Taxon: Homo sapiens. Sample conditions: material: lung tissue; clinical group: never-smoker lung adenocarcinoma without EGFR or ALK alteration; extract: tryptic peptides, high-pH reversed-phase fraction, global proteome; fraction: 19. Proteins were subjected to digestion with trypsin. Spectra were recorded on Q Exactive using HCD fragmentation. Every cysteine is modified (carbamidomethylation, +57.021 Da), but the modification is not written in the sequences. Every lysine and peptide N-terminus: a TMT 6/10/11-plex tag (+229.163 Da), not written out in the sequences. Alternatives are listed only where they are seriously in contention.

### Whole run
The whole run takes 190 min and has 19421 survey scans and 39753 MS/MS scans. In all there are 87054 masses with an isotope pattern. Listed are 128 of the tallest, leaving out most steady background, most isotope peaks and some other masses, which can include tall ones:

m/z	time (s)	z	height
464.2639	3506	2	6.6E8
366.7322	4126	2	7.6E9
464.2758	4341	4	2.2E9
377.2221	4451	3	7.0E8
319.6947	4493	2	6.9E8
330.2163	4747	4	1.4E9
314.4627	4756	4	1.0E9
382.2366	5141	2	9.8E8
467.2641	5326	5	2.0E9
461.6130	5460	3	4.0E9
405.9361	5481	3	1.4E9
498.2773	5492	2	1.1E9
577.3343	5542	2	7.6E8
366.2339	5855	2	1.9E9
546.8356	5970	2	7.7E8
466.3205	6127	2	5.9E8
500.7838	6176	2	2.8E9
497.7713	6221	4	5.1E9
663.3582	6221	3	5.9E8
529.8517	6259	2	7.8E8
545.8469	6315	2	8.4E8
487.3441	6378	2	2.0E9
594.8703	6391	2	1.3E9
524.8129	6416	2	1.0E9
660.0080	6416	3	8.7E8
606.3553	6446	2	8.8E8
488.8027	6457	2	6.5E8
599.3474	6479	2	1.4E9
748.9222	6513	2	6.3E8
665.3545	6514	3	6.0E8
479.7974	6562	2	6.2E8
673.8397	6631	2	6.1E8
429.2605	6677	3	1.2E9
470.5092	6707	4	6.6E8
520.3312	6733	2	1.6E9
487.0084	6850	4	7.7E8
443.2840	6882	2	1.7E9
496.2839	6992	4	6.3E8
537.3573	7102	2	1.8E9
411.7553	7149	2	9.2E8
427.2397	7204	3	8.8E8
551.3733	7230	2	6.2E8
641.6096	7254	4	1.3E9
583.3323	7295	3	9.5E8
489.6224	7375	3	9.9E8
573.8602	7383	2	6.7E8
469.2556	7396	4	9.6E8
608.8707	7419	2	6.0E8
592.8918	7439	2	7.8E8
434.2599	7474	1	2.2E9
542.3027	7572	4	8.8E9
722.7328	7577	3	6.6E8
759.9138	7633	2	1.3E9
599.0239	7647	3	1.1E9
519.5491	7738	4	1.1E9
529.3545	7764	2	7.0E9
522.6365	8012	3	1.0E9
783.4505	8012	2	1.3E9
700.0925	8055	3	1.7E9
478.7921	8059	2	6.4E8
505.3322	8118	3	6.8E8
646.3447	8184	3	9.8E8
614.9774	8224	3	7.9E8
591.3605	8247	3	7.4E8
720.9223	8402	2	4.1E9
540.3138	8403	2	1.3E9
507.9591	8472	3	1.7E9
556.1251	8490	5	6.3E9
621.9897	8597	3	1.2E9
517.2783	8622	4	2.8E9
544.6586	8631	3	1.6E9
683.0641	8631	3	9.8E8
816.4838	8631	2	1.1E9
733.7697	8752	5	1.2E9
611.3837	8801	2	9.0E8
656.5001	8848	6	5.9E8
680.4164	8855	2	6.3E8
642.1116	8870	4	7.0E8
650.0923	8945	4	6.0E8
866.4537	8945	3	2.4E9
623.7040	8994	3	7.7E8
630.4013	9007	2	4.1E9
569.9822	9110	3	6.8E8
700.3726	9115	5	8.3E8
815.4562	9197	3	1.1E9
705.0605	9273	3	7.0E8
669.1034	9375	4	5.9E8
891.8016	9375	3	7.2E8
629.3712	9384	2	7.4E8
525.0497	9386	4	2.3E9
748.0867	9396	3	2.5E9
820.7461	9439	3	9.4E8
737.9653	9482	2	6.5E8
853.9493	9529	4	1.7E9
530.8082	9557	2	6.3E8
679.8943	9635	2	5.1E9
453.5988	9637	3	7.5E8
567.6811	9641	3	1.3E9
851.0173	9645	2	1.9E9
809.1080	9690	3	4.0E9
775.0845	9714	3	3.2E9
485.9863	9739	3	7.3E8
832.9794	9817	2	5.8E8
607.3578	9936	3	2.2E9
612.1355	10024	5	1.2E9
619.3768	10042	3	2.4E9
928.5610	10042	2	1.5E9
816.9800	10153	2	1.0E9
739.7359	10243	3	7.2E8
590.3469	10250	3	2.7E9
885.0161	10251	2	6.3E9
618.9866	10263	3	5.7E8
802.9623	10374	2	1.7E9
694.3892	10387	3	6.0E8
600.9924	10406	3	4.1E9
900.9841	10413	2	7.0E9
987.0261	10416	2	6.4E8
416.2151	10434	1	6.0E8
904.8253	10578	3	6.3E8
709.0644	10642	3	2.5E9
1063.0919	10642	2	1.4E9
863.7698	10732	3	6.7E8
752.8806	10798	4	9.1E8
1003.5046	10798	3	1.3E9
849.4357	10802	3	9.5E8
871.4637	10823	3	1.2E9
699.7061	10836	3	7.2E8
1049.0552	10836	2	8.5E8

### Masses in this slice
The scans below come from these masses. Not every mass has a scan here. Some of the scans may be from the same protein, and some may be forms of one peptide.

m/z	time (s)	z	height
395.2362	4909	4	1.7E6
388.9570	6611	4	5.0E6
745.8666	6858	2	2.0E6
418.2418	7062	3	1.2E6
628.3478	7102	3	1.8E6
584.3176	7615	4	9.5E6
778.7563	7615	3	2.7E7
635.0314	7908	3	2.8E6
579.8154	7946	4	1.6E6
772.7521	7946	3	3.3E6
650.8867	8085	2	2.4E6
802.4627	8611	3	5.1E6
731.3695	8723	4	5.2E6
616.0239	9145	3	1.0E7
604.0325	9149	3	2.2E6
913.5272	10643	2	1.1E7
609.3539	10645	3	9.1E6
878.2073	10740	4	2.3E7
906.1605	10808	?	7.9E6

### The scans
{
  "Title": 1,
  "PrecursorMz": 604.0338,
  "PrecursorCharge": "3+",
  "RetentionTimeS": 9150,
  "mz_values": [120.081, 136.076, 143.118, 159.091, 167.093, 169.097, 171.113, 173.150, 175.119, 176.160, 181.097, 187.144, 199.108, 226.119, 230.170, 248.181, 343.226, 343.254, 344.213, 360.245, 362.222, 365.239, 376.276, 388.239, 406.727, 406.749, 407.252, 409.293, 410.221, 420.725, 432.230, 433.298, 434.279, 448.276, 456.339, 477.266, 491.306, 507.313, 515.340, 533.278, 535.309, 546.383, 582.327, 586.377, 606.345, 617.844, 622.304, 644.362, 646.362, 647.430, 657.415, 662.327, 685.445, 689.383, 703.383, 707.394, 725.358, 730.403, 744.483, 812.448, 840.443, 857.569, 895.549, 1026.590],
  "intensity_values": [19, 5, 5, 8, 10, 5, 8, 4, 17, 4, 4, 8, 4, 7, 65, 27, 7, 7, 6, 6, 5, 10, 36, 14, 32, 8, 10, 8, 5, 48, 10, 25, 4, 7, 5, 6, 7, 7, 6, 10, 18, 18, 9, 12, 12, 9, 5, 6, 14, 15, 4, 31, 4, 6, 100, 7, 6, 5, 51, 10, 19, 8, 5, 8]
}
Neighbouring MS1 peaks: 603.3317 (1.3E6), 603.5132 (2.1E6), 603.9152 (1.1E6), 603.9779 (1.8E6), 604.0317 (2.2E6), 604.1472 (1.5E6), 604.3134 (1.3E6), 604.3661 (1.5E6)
Best match: SDTLGHILPTLGK
Probability correct: 0.99
Other contenders: n/a
Matched peaks: 376.28: y1, 433.30: y2, 546.38: y3, 647.43: y4, 744.48: y5, 857.57: y6, 432.23: b2, 533.28: b3, 646.36: b4, 703.38: b5, 840.44: b6, 420.73: b6^2+, 477.27: b7^2+, 812.45: a6, 143.12: internal LG-28, 171.11: internal LG, 181.10: internal PT-18, 199.11: internal PT, 230.17: intact tag

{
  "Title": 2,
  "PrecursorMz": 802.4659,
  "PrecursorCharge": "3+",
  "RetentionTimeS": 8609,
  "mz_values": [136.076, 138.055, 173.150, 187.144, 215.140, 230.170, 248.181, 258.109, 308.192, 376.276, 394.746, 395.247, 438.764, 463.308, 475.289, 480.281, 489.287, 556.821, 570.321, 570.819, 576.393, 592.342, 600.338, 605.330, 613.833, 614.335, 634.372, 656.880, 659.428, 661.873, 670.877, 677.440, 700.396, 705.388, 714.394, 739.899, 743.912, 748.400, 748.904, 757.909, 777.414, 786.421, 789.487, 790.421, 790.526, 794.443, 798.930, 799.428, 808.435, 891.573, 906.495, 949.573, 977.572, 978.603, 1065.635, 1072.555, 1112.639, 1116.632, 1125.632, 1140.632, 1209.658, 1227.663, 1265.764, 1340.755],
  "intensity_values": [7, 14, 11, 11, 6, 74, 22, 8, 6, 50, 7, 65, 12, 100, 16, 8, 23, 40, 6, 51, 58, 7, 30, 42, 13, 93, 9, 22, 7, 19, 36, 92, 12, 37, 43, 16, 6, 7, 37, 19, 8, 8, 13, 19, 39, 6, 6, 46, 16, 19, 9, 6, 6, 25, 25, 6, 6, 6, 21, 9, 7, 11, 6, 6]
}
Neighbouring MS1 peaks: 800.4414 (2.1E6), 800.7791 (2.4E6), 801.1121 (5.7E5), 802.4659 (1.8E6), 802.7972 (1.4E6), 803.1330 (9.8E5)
Best match: SKDSTYSLSSTLTLSK
Probability correct: 0.99
Other contenders: n/a
Matched peaks: 376.28: y1, 463.31: y2, 576.39: y3, 677.44: y4, 790.53: y5, 891.57: y6, 978.60: y7, 1065.64: y8, 1265.76: y10, 789.49: b3, 395.25: b3^2+, 438.76: b4^2+, 977.57: b5, 489.29: b5^2+, 1140.63: b6, 570.82: b6^2+, 1227.66: b7, 614.34: b7^2+, 1340.76: b8, 670.88: b8^2+, 714.39: b9^2+, 757.91: b10^2+, 808.44: b11^2+, 659.43: y4-18, 480.28: b5-18^2+, 1209.66: b7-18, 605.33: b7-18^2+, 661.87: b8-18^2+, 705.39: b9-18^2+, 748.90: b10-18^2+, 799.43: b11-18^2+, 906.50: b13-18^2+, 949.57: a5, 1112.64: a6, 187.14: internal TL-28, 215.14: internal TL, 136.08: imm(Y), 230.17: intact tag

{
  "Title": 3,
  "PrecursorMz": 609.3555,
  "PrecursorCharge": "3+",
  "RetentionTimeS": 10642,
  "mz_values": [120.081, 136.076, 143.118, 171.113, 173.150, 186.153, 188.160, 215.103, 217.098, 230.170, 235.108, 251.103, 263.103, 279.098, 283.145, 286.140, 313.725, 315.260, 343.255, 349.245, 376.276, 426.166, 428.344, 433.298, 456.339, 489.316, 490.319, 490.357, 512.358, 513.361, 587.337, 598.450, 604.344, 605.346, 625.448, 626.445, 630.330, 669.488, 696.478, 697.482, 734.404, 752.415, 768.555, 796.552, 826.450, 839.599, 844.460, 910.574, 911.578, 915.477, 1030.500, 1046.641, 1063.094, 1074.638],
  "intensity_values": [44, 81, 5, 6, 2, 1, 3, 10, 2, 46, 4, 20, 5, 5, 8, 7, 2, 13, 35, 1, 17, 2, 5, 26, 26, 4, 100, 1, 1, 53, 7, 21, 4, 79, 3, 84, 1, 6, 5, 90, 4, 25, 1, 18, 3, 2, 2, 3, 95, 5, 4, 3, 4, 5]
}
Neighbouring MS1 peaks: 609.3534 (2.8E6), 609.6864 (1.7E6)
Best match: LIGLAVDYFDGGK
Probability correct: 0.99
Other contenders: n/a
Matched peaks: 376.28: y1, 433.30: y2, 490.32: y3, 605.35: y4, 752.42: y5, 915.48: y6, 1030.50: y7, 343.26: b1, 456.34: b2, 513.36: b3, 626.45: b4, 697.48: b5, 796.55: b6, 911.58: b7, 1074.64: b8, 587.34: y4-18, 734.40: y5-18, 315.26: a1, 428.34: a2, 598.45: a4, 669.49: a5, 768.56: a6, 1046.64: a8, 143.12: internal IG-28, 171.11: internal IG, 215.10: internal VD, 235.11: internal FD-28, 251.10: internal DY-28, 263.10: internal FD, 279.10: internal DY, 286.14: internal AVD, 426.17: internal DYF, 120.08: imm(F), 136.08: imm(Y), 230.17: intact tag

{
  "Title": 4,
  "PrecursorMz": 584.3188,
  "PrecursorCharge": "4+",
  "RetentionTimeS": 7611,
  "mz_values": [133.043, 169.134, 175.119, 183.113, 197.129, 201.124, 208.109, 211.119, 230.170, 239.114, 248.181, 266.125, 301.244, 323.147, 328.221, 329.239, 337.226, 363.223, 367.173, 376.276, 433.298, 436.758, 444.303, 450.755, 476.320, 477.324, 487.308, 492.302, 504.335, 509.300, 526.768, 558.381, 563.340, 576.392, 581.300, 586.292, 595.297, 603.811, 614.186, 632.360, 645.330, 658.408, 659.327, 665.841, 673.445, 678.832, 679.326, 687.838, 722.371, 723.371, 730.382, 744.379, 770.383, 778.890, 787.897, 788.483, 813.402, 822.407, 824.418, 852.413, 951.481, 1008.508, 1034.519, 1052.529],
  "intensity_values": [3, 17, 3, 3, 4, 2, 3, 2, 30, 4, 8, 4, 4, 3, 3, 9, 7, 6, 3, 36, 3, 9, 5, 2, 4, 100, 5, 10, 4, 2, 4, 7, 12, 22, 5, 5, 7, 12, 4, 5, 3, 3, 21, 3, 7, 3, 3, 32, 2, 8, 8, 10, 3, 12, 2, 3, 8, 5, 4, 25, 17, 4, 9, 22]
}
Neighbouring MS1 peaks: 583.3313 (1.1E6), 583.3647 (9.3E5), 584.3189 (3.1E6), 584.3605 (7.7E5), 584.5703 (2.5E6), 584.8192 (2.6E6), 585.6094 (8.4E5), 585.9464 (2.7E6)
Best match: VYACEVTHQGLSSPVTK
Probability correct: 0.99
Other contenders: n/a
Matched peaks: 376.28: y1, 477.32: y2, 576.39: y3, 673.45: y4, 337.23: y4^2+, 329.24: b1, 492.30: b2, 563.34: b3, 723.37: b4, 852.41: b5, 951.48: b6, 1052.53: b7, 595.30: b8^2+, 659.33: b9^2+, 687.84: b10^2+, 744.38: b11^2+, 787.90: b12^2+, 558.38: y3-18, 328.22: y4-18^2+, 1034.52: b7-18, 586.29: b8-18^2+, 678.83: b10-18^2+, 679.33: b10-17^2+, 778.89: b12-18^2+, 822.41: b13-18^2+, 301.24: a1, 824.42: a5, 169.13: internal PV-28, 183.11: internal VT-18, 197.13: internal PV, 201.12: internal VT, 211.12: internal TH-28, 239.11: internal TH, 266.13: internal HQ, 323.15: internal HQG, 367.17: internal THQ, 133.04: imm(C(cam)), 230.17: intact tag

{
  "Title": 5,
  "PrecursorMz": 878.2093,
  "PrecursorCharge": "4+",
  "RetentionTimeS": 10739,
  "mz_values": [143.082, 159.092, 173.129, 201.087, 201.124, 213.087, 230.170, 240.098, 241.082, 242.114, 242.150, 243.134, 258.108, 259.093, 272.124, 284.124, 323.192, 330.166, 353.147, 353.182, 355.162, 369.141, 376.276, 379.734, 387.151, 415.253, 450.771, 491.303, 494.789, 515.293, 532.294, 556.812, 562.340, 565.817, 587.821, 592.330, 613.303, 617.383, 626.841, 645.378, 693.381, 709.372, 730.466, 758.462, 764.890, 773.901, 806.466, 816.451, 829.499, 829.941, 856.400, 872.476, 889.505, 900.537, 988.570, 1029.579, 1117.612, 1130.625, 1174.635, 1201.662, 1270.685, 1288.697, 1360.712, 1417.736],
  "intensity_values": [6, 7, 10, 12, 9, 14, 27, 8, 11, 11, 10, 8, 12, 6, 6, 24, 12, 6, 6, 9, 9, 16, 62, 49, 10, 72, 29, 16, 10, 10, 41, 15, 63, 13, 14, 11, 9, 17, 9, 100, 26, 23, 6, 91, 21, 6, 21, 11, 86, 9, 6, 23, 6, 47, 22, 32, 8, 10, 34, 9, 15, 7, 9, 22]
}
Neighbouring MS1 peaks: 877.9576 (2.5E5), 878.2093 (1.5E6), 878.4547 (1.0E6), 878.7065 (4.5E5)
Best match: STNLLAAETASLEEQLQGWGEVM(+15.99)LMADK
Probability correct: 0.90
Other contenders: n/a
Matched peaks: 376.28: y1, 491.30: y2, 562.34: y3, 693.38: y4, 806.47: y5, 532.29: b3, 645.38: b4, 758.46: b5, 829.50: b6, 900.54: b7, 1029.58: b8, 1130.63: b9, 1201.66: b10, 1288.70: b11, 889.51: y6-64, 988.57: y7-64, 1117.61: y8-64, 1174.64: y9-64, 1360.71: y10-64, 1417.74: y11-64, 1270.69: b11-18, 617.38: a4, 730.47: a5, 143.08: internal AA, 173.13: internal SL-28, 201.09: internal AE, 201.12: internal SL, 240.10: internal EQ-18, 241.08: internal EE-18, 242.15: internal QL, 243.13: internal LE, 258.11: internal EQ, 259.09: internal EE, 272.12: internal AAE, 330.17: internal SLE, 369.14: internal EEQ-18, 387.15: internal EEQ, 159.09: imm(W), 230.17: intact tag

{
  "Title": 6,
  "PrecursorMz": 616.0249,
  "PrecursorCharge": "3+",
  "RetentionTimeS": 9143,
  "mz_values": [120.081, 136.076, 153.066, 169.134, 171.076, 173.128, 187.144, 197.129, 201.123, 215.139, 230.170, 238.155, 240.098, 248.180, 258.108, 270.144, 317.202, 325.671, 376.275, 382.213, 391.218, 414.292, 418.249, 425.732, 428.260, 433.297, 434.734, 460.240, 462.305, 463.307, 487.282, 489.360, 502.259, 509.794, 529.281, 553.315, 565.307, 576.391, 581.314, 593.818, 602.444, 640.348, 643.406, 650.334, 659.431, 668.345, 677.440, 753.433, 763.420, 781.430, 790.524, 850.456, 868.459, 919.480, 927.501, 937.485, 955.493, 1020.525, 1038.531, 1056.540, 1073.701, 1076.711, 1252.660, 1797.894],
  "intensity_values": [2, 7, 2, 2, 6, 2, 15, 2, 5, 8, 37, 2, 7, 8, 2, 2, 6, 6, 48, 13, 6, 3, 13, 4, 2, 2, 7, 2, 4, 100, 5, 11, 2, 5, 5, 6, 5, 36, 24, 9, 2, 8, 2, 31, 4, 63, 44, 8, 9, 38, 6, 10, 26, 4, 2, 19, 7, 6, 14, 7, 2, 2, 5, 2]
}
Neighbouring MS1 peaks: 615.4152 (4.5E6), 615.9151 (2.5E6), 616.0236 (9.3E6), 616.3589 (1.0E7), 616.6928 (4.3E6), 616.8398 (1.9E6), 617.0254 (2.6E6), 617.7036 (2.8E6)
Against scan 2, this peptide measures about 559.32 Da lighter. Recurring here: scan 2's y1, y2, y3, y4 and y5. Moved by the same mass: that scan's b5 to 418.25 (b2 here), b6 to 581.31 (b3 here), b7 to 668.35 (b4 here), b8 to 781.43 (b5 here).
Best match: STYSLSSTLTLSK
Probability correct: 0.99
Other contenders: n/a
Matched peaks: 376.28: y1, 463.31: y2, 576.39: y3, 677.44: y4, 790.52: y5, 317.20: b1, 418.25: b2, 581.31: b3, 668.35: b4, 781.43: b5, 868.46: b6, 955.49: b7, 1056.54: b8, 659.43: y4-18, 650.33: b4-18, 763.42: b5-18, 850.46: b6-18, 937.49: b7-18, 1038.53: b8-18, 1252.66: b10-18, 553.32: a3, 640.35: a4, 753.43: a5, 927.50: a7, 173.13: internal SL-28, 187.14: internal TL-28, 197.13: internal TL-18, 201.12: internal SL, 215.14: internal TL, 136.08: imm(Y), 230.17: intact tag

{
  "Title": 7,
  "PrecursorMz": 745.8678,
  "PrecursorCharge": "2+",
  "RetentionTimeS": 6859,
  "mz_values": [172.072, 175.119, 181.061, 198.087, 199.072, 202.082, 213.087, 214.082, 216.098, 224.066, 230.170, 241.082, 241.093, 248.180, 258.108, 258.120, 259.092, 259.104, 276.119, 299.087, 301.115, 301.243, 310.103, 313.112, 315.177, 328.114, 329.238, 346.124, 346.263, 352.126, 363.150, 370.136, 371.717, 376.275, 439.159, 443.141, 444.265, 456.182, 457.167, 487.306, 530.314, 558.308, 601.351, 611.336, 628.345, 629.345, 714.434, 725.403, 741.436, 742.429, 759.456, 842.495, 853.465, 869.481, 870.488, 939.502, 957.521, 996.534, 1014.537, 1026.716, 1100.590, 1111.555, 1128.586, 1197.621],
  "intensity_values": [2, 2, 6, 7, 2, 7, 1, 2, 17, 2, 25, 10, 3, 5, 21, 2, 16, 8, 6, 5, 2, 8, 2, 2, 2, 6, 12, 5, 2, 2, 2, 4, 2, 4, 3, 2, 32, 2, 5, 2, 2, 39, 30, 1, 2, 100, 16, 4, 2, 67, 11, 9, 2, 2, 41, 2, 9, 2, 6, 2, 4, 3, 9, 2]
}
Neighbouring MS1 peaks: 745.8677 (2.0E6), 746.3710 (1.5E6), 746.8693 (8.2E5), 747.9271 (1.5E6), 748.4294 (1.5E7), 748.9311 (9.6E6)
Best match: VDNALQSGNSQE
Probability correct: 0.99
Other contenders: n/a
Matched peaks: 276.12: y2, 363.15: y3, 329.24: b1, 444.27: b2, 558.31: b3, 629.35: b4, 742.43: b5, 870.49: b6, 957.52: b7, 1014.54: b8, 1128.59: b9, 258.11: y2-18, 259.09: y2-17, 346.12: y3-17, 611.34: b4-18, 725.40: b5-17, 853.47: b6-17, 939.50: b7-18, 996.53: b8-18, 1111.56: b9-17, 301.24: a1, 530.31: a3, 601.35: a4, 714.43: a5, 842.50: a6, 1100.59: a9, 172.07: internal GN, 198.09: internal QS-18, 202.08: internal NS, 216.10: internal QS, 241.09: internal SGN-18, 259.10: internal SGN, 301.12: internal DNA, 230.17: intact tag

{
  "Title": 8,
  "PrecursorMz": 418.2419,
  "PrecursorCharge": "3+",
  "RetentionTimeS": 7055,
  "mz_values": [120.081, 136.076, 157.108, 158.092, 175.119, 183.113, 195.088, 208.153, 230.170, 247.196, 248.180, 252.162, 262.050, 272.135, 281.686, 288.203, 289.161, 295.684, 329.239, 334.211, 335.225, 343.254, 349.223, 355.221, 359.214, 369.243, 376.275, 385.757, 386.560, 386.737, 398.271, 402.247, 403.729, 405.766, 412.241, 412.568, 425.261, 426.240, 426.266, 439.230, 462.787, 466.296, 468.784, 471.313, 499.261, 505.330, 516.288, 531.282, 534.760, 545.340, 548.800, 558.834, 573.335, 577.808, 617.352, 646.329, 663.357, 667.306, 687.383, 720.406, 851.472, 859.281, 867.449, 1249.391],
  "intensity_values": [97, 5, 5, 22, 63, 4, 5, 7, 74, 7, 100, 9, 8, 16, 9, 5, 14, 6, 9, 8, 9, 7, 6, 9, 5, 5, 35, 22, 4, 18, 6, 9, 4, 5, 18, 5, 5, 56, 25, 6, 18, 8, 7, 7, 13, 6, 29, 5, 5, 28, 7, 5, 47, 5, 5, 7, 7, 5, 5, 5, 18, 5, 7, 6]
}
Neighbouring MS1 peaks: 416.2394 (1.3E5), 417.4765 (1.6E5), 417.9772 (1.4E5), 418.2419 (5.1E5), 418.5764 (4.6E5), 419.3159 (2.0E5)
Best match: RGFFNLNR
Probability correct: 0.99
Other contenders: n/a
Matched peaks: 175.12: y1, 289.16: y2, 402.25: y3, 516.29: y4, 663.36: y5, 867.45: y7, 295.68: b3^2+, 851.47: b5, 426.24: b5^2+, 157.11: y1-18, 158.09: y1-17, 272.14: y2-17, 499.26: y4-17, 646.33: y5-17, 426.27: b2-17, 573.34: b3-17, 720.41: b4-17, 412.24: prec-18^3+, 412.57: prec-17^3+, 120.08: imm(F), 230.17: intact tag

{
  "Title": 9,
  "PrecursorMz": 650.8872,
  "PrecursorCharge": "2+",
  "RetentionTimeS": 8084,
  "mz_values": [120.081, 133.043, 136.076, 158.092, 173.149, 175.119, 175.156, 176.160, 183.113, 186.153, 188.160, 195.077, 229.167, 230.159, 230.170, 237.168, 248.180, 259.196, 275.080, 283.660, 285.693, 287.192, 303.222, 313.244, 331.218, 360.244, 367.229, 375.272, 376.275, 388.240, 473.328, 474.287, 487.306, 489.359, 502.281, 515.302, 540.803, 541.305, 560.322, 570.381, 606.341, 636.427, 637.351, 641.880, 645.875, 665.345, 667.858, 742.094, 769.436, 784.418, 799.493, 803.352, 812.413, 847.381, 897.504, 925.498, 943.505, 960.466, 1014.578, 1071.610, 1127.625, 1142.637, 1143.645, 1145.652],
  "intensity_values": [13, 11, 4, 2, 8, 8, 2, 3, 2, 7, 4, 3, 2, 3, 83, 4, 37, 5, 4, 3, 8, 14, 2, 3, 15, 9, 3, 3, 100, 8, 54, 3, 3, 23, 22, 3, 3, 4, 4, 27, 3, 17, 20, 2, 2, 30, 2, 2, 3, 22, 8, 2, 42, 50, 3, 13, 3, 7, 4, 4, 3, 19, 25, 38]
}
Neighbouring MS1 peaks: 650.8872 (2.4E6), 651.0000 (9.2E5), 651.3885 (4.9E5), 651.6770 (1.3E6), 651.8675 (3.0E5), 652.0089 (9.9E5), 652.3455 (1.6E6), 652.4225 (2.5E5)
Best match: GTNYFIK
Probability correct: 0.99
Other contenders: n/a
Matched peaks: 376.28: y1, 489.36: y2, 636.43: y3, 799.49: y4, 1014.58: y6, 287.19: b1, 388.24: b2, 502.28: b3, 665.35: b4, 812.41: b5, 925.50: b6, 259.20: a1, 360.24: a2, 474.29: a3, 637.35: a4, 784.42: a5, 897.50: a6, 641.88: prec-18^2+, 120.08: imm(F), 136.08: imm(Y), 230.17: intact tag

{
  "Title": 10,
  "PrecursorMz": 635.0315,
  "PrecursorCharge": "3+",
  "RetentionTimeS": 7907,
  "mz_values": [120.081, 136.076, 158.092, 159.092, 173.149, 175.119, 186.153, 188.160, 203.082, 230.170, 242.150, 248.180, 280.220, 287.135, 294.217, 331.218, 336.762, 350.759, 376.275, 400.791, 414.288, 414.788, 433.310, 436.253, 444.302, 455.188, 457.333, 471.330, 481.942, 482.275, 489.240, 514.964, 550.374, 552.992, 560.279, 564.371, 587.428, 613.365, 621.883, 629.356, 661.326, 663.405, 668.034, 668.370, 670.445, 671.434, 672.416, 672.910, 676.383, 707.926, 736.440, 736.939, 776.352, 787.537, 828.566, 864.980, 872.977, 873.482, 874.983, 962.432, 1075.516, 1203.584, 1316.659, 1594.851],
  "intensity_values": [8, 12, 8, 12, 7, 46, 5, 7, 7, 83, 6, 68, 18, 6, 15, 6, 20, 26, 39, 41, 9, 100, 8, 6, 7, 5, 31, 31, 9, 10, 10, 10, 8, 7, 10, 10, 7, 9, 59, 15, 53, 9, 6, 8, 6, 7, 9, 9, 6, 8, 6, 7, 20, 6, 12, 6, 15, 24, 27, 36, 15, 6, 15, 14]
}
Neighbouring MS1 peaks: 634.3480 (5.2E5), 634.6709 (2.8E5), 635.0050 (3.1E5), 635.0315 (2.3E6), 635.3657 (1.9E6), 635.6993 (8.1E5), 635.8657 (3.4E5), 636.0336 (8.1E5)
Best match: KLQIWDTAGQER
Probability correct: 0.50
Other contenders: KIQLWDTAGQER (confidence 0.25); KLQLWDTAGQER (confidence 0.25)
Matched peaks (first sequence): 175.12: y1, 489.24: y4, 560.28: y5, 661.33: y6, 776.35: y7, 962.43: y8, 1075.52: y9, 1203.58: y10, 1316.66: y11, 587.43: b1, 294.22: b1^2+, 350.76: b2^2+, 828.57: b3, 414.79: b3^2+, 471.33: b4^2+, 564.37: b5^2+, 621.88: b6^2+, 707.93: b8^2+, 736.44: b9^2+, 864.98: b11^2+, 158.09: y1-17, 287.14: y2-17, 613.37: b6-17^2+, 663.41: b7-18^2+, 629.36: prec-17^3+, 242.15: internal LQ, 159.09: imm(W), 230.17: intact tag, 736.94: b9^2+ 13C

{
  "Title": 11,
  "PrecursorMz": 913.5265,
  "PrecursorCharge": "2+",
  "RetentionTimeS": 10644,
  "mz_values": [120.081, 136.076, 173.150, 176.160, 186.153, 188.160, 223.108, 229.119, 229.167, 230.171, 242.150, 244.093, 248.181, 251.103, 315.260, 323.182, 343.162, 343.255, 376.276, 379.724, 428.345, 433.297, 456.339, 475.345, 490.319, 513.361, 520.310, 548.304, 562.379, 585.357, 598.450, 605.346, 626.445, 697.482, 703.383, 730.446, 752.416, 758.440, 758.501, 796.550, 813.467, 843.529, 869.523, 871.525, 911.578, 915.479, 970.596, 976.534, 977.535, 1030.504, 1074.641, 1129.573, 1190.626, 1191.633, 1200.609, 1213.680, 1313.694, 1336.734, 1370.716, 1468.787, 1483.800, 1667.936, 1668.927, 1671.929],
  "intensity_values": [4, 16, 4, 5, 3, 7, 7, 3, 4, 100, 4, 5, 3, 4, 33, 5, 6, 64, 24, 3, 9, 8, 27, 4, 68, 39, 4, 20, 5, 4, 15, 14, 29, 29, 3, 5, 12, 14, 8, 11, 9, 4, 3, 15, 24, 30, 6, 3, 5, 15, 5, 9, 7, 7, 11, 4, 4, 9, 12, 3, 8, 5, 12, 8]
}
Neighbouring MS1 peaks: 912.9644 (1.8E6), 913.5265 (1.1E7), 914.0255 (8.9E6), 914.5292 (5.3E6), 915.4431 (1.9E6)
Same neutral mass as scan 3, in a different charge state and at about the same time. Shared peaks include scan 3's b8, y1, y2, y3, y4, y5, y6 and y7.
Best match: LIGLAVDYFDGGK
Probability correct: 0.99
Other contenders: n/a
Matched peaks: 376.28: y1, 433.30: y2, 490.32: y3, 605.35: y4, 752.42: y5, 915.48: y6, 1030.50: y7, 1129.57: y8, 1200.61: y9, 1313.69: y10, 1370.72: y11, 1483.80: y12, 343.26: b1, 456.34: b2, 513.36: b3, 626.45: b4, 697.48: b5, 796.55: b6, 911.58: b7, 1074.64: b8, 1336.73: b10, 315.26: a1, 428.35: a2, 598.45: a4, 242.15: internal GLA, 120.08: imm(F), 136.08: imm(Y), 230.17: intact tag

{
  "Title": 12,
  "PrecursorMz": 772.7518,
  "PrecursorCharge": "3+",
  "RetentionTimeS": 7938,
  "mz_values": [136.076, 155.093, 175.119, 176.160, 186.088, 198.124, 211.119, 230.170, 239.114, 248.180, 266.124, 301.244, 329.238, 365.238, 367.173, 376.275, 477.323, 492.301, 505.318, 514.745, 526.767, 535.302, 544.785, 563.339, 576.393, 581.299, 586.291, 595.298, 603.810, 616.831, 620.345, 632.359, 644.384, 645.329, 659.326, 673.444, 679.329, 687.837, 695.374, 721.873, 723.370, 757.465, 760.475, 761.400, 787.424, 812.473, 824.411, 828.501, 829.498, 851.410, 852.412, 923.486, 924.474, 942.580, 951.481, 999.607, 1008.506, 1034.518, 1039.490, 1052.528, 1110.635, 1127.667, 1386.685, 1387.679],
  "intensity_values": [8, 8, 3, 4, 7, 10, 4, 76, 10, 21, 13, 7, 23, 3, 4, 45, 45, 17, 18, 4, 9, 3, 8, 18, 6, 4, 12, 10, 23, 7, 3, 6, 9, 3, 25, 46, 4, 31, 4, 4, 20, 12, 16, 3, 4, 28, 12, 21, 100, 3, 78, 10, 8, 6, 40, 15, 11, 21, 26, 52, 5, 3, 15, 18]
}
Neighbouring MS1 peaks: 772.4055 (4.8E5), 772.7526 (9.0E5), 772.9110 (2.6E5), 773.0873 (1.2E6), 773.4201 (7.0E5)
Against scan 4, the neutral mass is about 18.01 Da lighter. Shared peaks include scan 4's b7, b8^2+, b9^2+, b10^2+, y1, y2, y3 and y4.
Best match: VYACEVTHQGLS(-18.01)SPVTK
Probability correct: 0.90
Other contenders: n/a
Matched peaks: 376.28: y1, 477.32: y2, 576.39: y3, 673.44: y4, 760.48: y5, 829.50: y6, 942.58: y7, 999.61: y8, 1127.67: y9, 329.24: b1, 492.30: b2, 563.34: b3, 723.37: b4, 852.41: b5, 951.48: b6, 1052.53: b7, 595.30: b8^2+, 659.33: b9^2+, 687.84: b10^2+, 812.47: y6-17, 1110.64: y9-17, 1034.52: b7-18, 586.29: b8-18^2+, 679.33: b10-17^2+, 301.24: a1, 695.37: a4, 824.41: a5, 923.49: a6, 186.09: internal QG, 211.12: internal TH-28, 239.11: internal TH, 266.12: internal HQ, 367.17: internal THQ, 136.08: imm(Y), 230.17: intact tag

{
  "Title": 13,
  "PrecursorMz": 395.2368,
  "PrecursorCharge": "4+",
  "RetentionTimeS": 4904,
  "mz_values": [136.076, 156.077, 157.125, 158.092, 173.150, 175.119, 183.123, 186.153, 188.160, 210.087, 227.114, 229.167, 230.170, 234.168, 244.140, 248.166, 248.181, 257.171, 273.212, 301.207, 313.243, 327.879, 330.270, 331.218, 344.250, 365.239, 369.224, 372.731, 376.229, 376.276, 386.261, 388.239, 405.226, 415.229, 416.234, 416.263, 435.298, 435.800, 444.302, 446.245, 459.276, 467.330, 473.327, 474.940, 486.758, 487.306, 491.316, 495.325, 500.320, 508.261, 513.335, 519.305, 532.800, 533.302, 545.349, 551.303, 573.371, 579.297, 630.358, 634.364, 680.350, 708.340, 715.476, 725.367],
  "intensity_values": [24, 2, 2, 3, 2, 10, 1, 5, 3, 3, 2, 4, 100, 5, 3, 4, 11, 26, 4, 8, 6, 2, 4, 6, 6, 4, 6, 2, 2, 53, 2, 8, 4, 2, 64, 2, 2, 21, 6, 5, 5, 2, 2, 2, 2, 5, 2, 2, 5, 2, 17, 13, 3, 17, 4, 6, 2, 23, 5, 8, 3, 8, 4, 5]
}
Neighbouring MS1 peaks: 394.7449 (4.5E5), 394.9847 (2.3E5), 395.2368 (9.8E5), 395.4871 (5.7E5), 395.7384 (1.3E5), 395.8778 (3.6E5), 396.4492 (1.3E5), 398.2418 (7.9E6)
Best match: ADYEKHK
Probability correct: 0.99
Other contenders: n/a
Matched peaks: 376.28: y1, 513.34: y2, 257.17: y2^2+, 435.80: y3^2+, 500.32: y4^2+, 388.24: y5^3+, 301.21: b1, 416.23: b2, 579.30: b3, 708.34: b4, 533.30: b5^2+, 495.33: y2-18, 491.32: y4-18^2+, 630.36: y6-18^2+, 273.21: a1, 551.30: a3, 680.35: a4, 487.31: internal EK, 136.08: imm(Y), 230.17: intact tag

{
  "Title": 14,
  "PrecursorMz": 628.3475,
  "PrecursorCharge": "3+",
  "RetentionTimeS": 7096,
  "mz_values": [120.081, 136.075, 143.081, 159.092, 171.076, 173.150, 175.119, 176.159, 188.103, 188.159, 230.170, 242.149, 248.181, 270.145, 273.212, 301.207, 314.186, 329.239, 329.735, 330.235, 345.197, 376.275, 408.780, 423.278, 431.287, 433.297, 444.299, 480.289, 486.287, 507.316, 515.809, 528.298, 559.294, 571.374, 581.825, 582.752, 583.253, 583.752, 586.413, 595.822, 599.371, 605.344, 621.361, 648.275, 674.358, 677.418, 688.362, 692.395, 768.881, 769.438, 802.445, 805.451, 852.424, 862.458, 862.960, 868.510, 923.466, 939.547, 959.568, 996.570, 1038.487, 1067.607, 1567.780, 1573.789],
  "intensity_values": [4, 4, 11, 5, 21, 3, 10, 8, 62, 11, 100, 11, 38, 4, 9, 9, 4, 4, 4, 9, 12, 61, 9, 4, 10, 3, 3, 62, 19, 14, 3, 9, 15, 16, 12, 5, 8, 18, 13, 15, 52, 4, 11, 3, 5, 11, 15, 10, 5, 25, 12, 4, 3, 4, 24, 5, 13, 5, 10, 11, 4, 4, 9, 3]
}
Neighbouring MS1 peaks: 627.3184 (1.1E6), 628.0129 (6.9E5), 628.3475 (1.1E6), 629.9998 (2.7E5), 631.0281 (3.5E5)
Best match: AKWDACANMK at M+1
Probability correct: 0.99
Other contenders: n/a
Matched peaks: 376.28: y1, 507.32: y2, 621.36: y3, 692.40: y4, 852.42: y5, 923.47: y6, 1038.49: y7, 301.21: b1, 329.74: b2^2+, 959.57: b4, 480.29: b4^2+, 515.81: b5^2+, 595.82: b6^2+, 688.36: b8^2+, 273.21: a1, 159.09: imm(W), 230.17: intact tag, 330.24: b2^2+ 13C

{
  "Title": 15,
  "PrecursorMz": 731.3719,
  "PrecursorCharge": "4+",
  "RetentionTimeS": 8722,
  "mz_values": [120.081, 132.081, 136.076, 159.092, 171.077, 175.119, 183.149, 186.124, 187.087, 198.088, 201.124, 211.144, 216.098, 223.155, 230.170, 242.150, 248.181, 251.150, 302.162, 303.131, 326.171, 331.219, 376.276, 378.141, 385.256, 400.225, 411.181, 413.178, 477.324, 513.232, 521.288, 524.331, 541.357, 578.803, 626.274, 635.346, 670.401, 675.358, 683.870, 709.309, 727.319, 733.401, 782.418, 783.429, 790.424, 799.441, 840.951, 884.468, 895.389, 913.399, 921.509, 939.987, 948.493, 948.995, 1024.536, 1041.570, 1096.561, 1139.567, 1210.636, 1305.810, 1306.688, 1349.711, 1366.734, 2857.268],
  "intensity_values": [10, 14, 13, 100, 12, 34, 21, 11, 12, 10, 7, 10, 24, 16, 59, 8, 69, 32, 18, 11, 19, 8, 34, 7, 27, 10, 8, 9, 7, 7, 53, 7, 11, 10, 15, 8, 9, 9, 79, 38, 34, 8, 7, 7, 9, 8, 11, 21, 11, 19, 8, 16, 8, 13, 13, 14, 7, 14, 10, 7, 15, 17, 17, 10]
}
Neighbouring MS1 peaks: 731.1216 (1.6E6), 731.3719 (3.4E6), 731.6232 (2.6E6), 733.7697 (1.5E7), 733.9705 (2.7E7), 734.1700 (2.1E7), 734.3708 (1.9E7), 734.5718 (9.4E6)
Best match: unassigned

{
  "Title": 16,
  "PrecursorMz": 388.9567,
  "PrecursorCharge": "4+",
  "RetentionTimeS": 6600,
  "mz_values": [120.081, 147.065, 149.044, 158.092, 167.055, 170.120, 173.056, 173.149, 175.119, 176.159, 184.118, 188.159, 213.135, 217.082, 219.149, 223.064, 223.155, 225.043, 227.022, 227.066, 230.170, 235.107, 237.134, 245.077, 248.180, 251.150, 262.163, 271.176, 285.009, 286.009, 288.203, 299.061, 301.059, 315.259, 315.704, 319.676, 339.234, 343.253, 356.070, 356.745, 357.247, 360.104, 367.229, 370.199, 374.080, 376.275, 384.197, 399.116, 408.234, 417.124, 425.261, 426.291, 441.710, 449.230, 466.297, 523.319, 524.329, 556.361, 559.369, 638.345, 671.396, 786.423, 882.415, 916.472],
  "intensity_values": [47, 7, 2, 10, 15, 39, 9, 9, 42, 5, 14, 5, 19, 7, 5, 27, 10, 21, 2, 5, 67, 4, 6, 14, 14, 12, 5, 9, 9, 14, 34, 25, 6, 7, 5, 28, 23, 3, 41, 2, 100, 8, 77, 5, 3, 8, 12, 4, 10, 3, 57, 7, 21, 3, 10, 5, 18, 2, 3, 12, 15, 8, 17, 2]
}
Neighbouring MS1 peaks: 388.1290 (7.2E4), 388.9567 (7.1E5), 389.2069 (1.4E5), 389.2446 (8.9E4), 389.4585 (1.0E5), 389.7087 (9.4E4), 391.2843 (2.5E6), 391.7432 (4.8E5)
Best match: HVGDEDFVHLR
Probability correct: 0.99
Other contenders: n/a
Matched peaks: 175.12: y1, 288.20: y2, 425.26: y3, 213.14: y3^2+, 524.33: y4, 671.40: y5, 786.42: y6, 367.23: b1, 184.12: b1^2+, 466.30: b2, 523.32: b3, 262.16: b3^2+, 638.35: b4, 319.68: b4^2+, 384.20: b5^2+, 882.42: b6, 441.71: b6^2+, 158.09: y1-17, 271.18: y2-17, 408.23: y3-17, 449.23: y7-18^2+, 339.23: a1, 173.06: internal GD, 217.08: internal DE-28, 223.16: internal HL-28, 227.07: internal DE-18, 237.13: internal VH, 245.08: internal DE, 251.15: internal HL, 360.10: internal DED, 417.12: internal GDED, 120.08: imm(F), 230.17: intact tag

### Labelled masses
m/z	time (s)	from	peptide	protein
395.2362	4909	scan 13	ADYEKHK	Immunoglobulin kappa light chain (P0DOX7) (or a close relative)
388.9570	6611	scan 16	HVGDEDFVHLR	CSTB
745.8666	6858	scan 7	VDNALQSGNSQE	Immunoglobulin kappa light chain (P0DOX7) (or a close relative)
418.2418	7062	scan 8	RGFFNLNR	MYO18A
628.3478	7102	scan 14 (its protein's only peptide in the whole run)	AKWDACANMK at M+1	LPCAT3 (rests on one peptide)
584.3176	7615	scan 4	VYACEVTHQGLSSPVTK	Immunoglobulin kappa light chain (P0DOX7) (or a close relative)
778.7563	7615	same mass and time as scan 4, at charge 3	VYACEVTHQGLSSPVTK	Immunoglobulin kappa light chain (P0DOX7) (or a close relative)
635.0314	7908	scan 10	KLQIWDTAGQER (I or L uncertain)	RAB1A (or a close relative)
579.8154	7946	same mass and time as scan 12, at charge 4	VYACEVTHQGLS(-18.01)SPVTK	Immunoglobulin kappa light chain (P0DOX7) (or a close relative)
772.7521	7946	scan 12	VYACEVTHQGLS(-18.01)SPVTK	Immunoglobulin kappa light chain (P0DOX7) (or a close relative)
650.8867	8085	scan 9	GTNYFIK	CSTB
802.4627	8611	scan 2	SKDSTYSLSSTLTLSK	Immunoglobulin kappa light chain (P0DOX7) (or a close relative)
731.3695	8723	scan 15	unassigned	-
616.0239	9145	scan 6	STYSLSSTLTLSK	Immunoglobulin kappa light chain (P0DOX7) (or a close relative)
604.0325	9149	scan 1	SDTLGHILPTLGK	LPIN1
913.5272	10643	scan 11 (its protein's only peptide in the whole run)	LIGLAVDYFDGGK	LPCAT3 (rests on one peptide)
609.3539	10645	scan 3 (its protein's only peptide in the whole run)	LIGLAVDYFDGGK	LPCAT3 (rests on one peptide)
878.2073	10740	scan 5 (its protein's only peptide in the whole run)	STNLLAAETASLEEQLQGWGEVM(+15.99)LMADK	ARL6IP1 (rests on one peptide)
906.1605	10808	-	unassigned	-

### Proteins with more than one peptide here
- Scans 2, 4, 6, 7, 12 and 13: 5 peptides of Immunoglobulin kappa light chain (P0DOX7). These scans cover residues 150-161 and 168-207 of its 214 residues. Each could also come from a close relative.
- Scans 3, 11 and 14: 2 peptides of Lysophospholipid acyltransferase 5 (LPCAT3, Q6P1A2). These scans cover residues 152-164 and 311-320 of its 487 residues.
- Scans 9 and 16: 2 peptides of Cystatin-B (CSTB, P04080). These scans cover residues 50-56 and 58-68 of its 98 residues.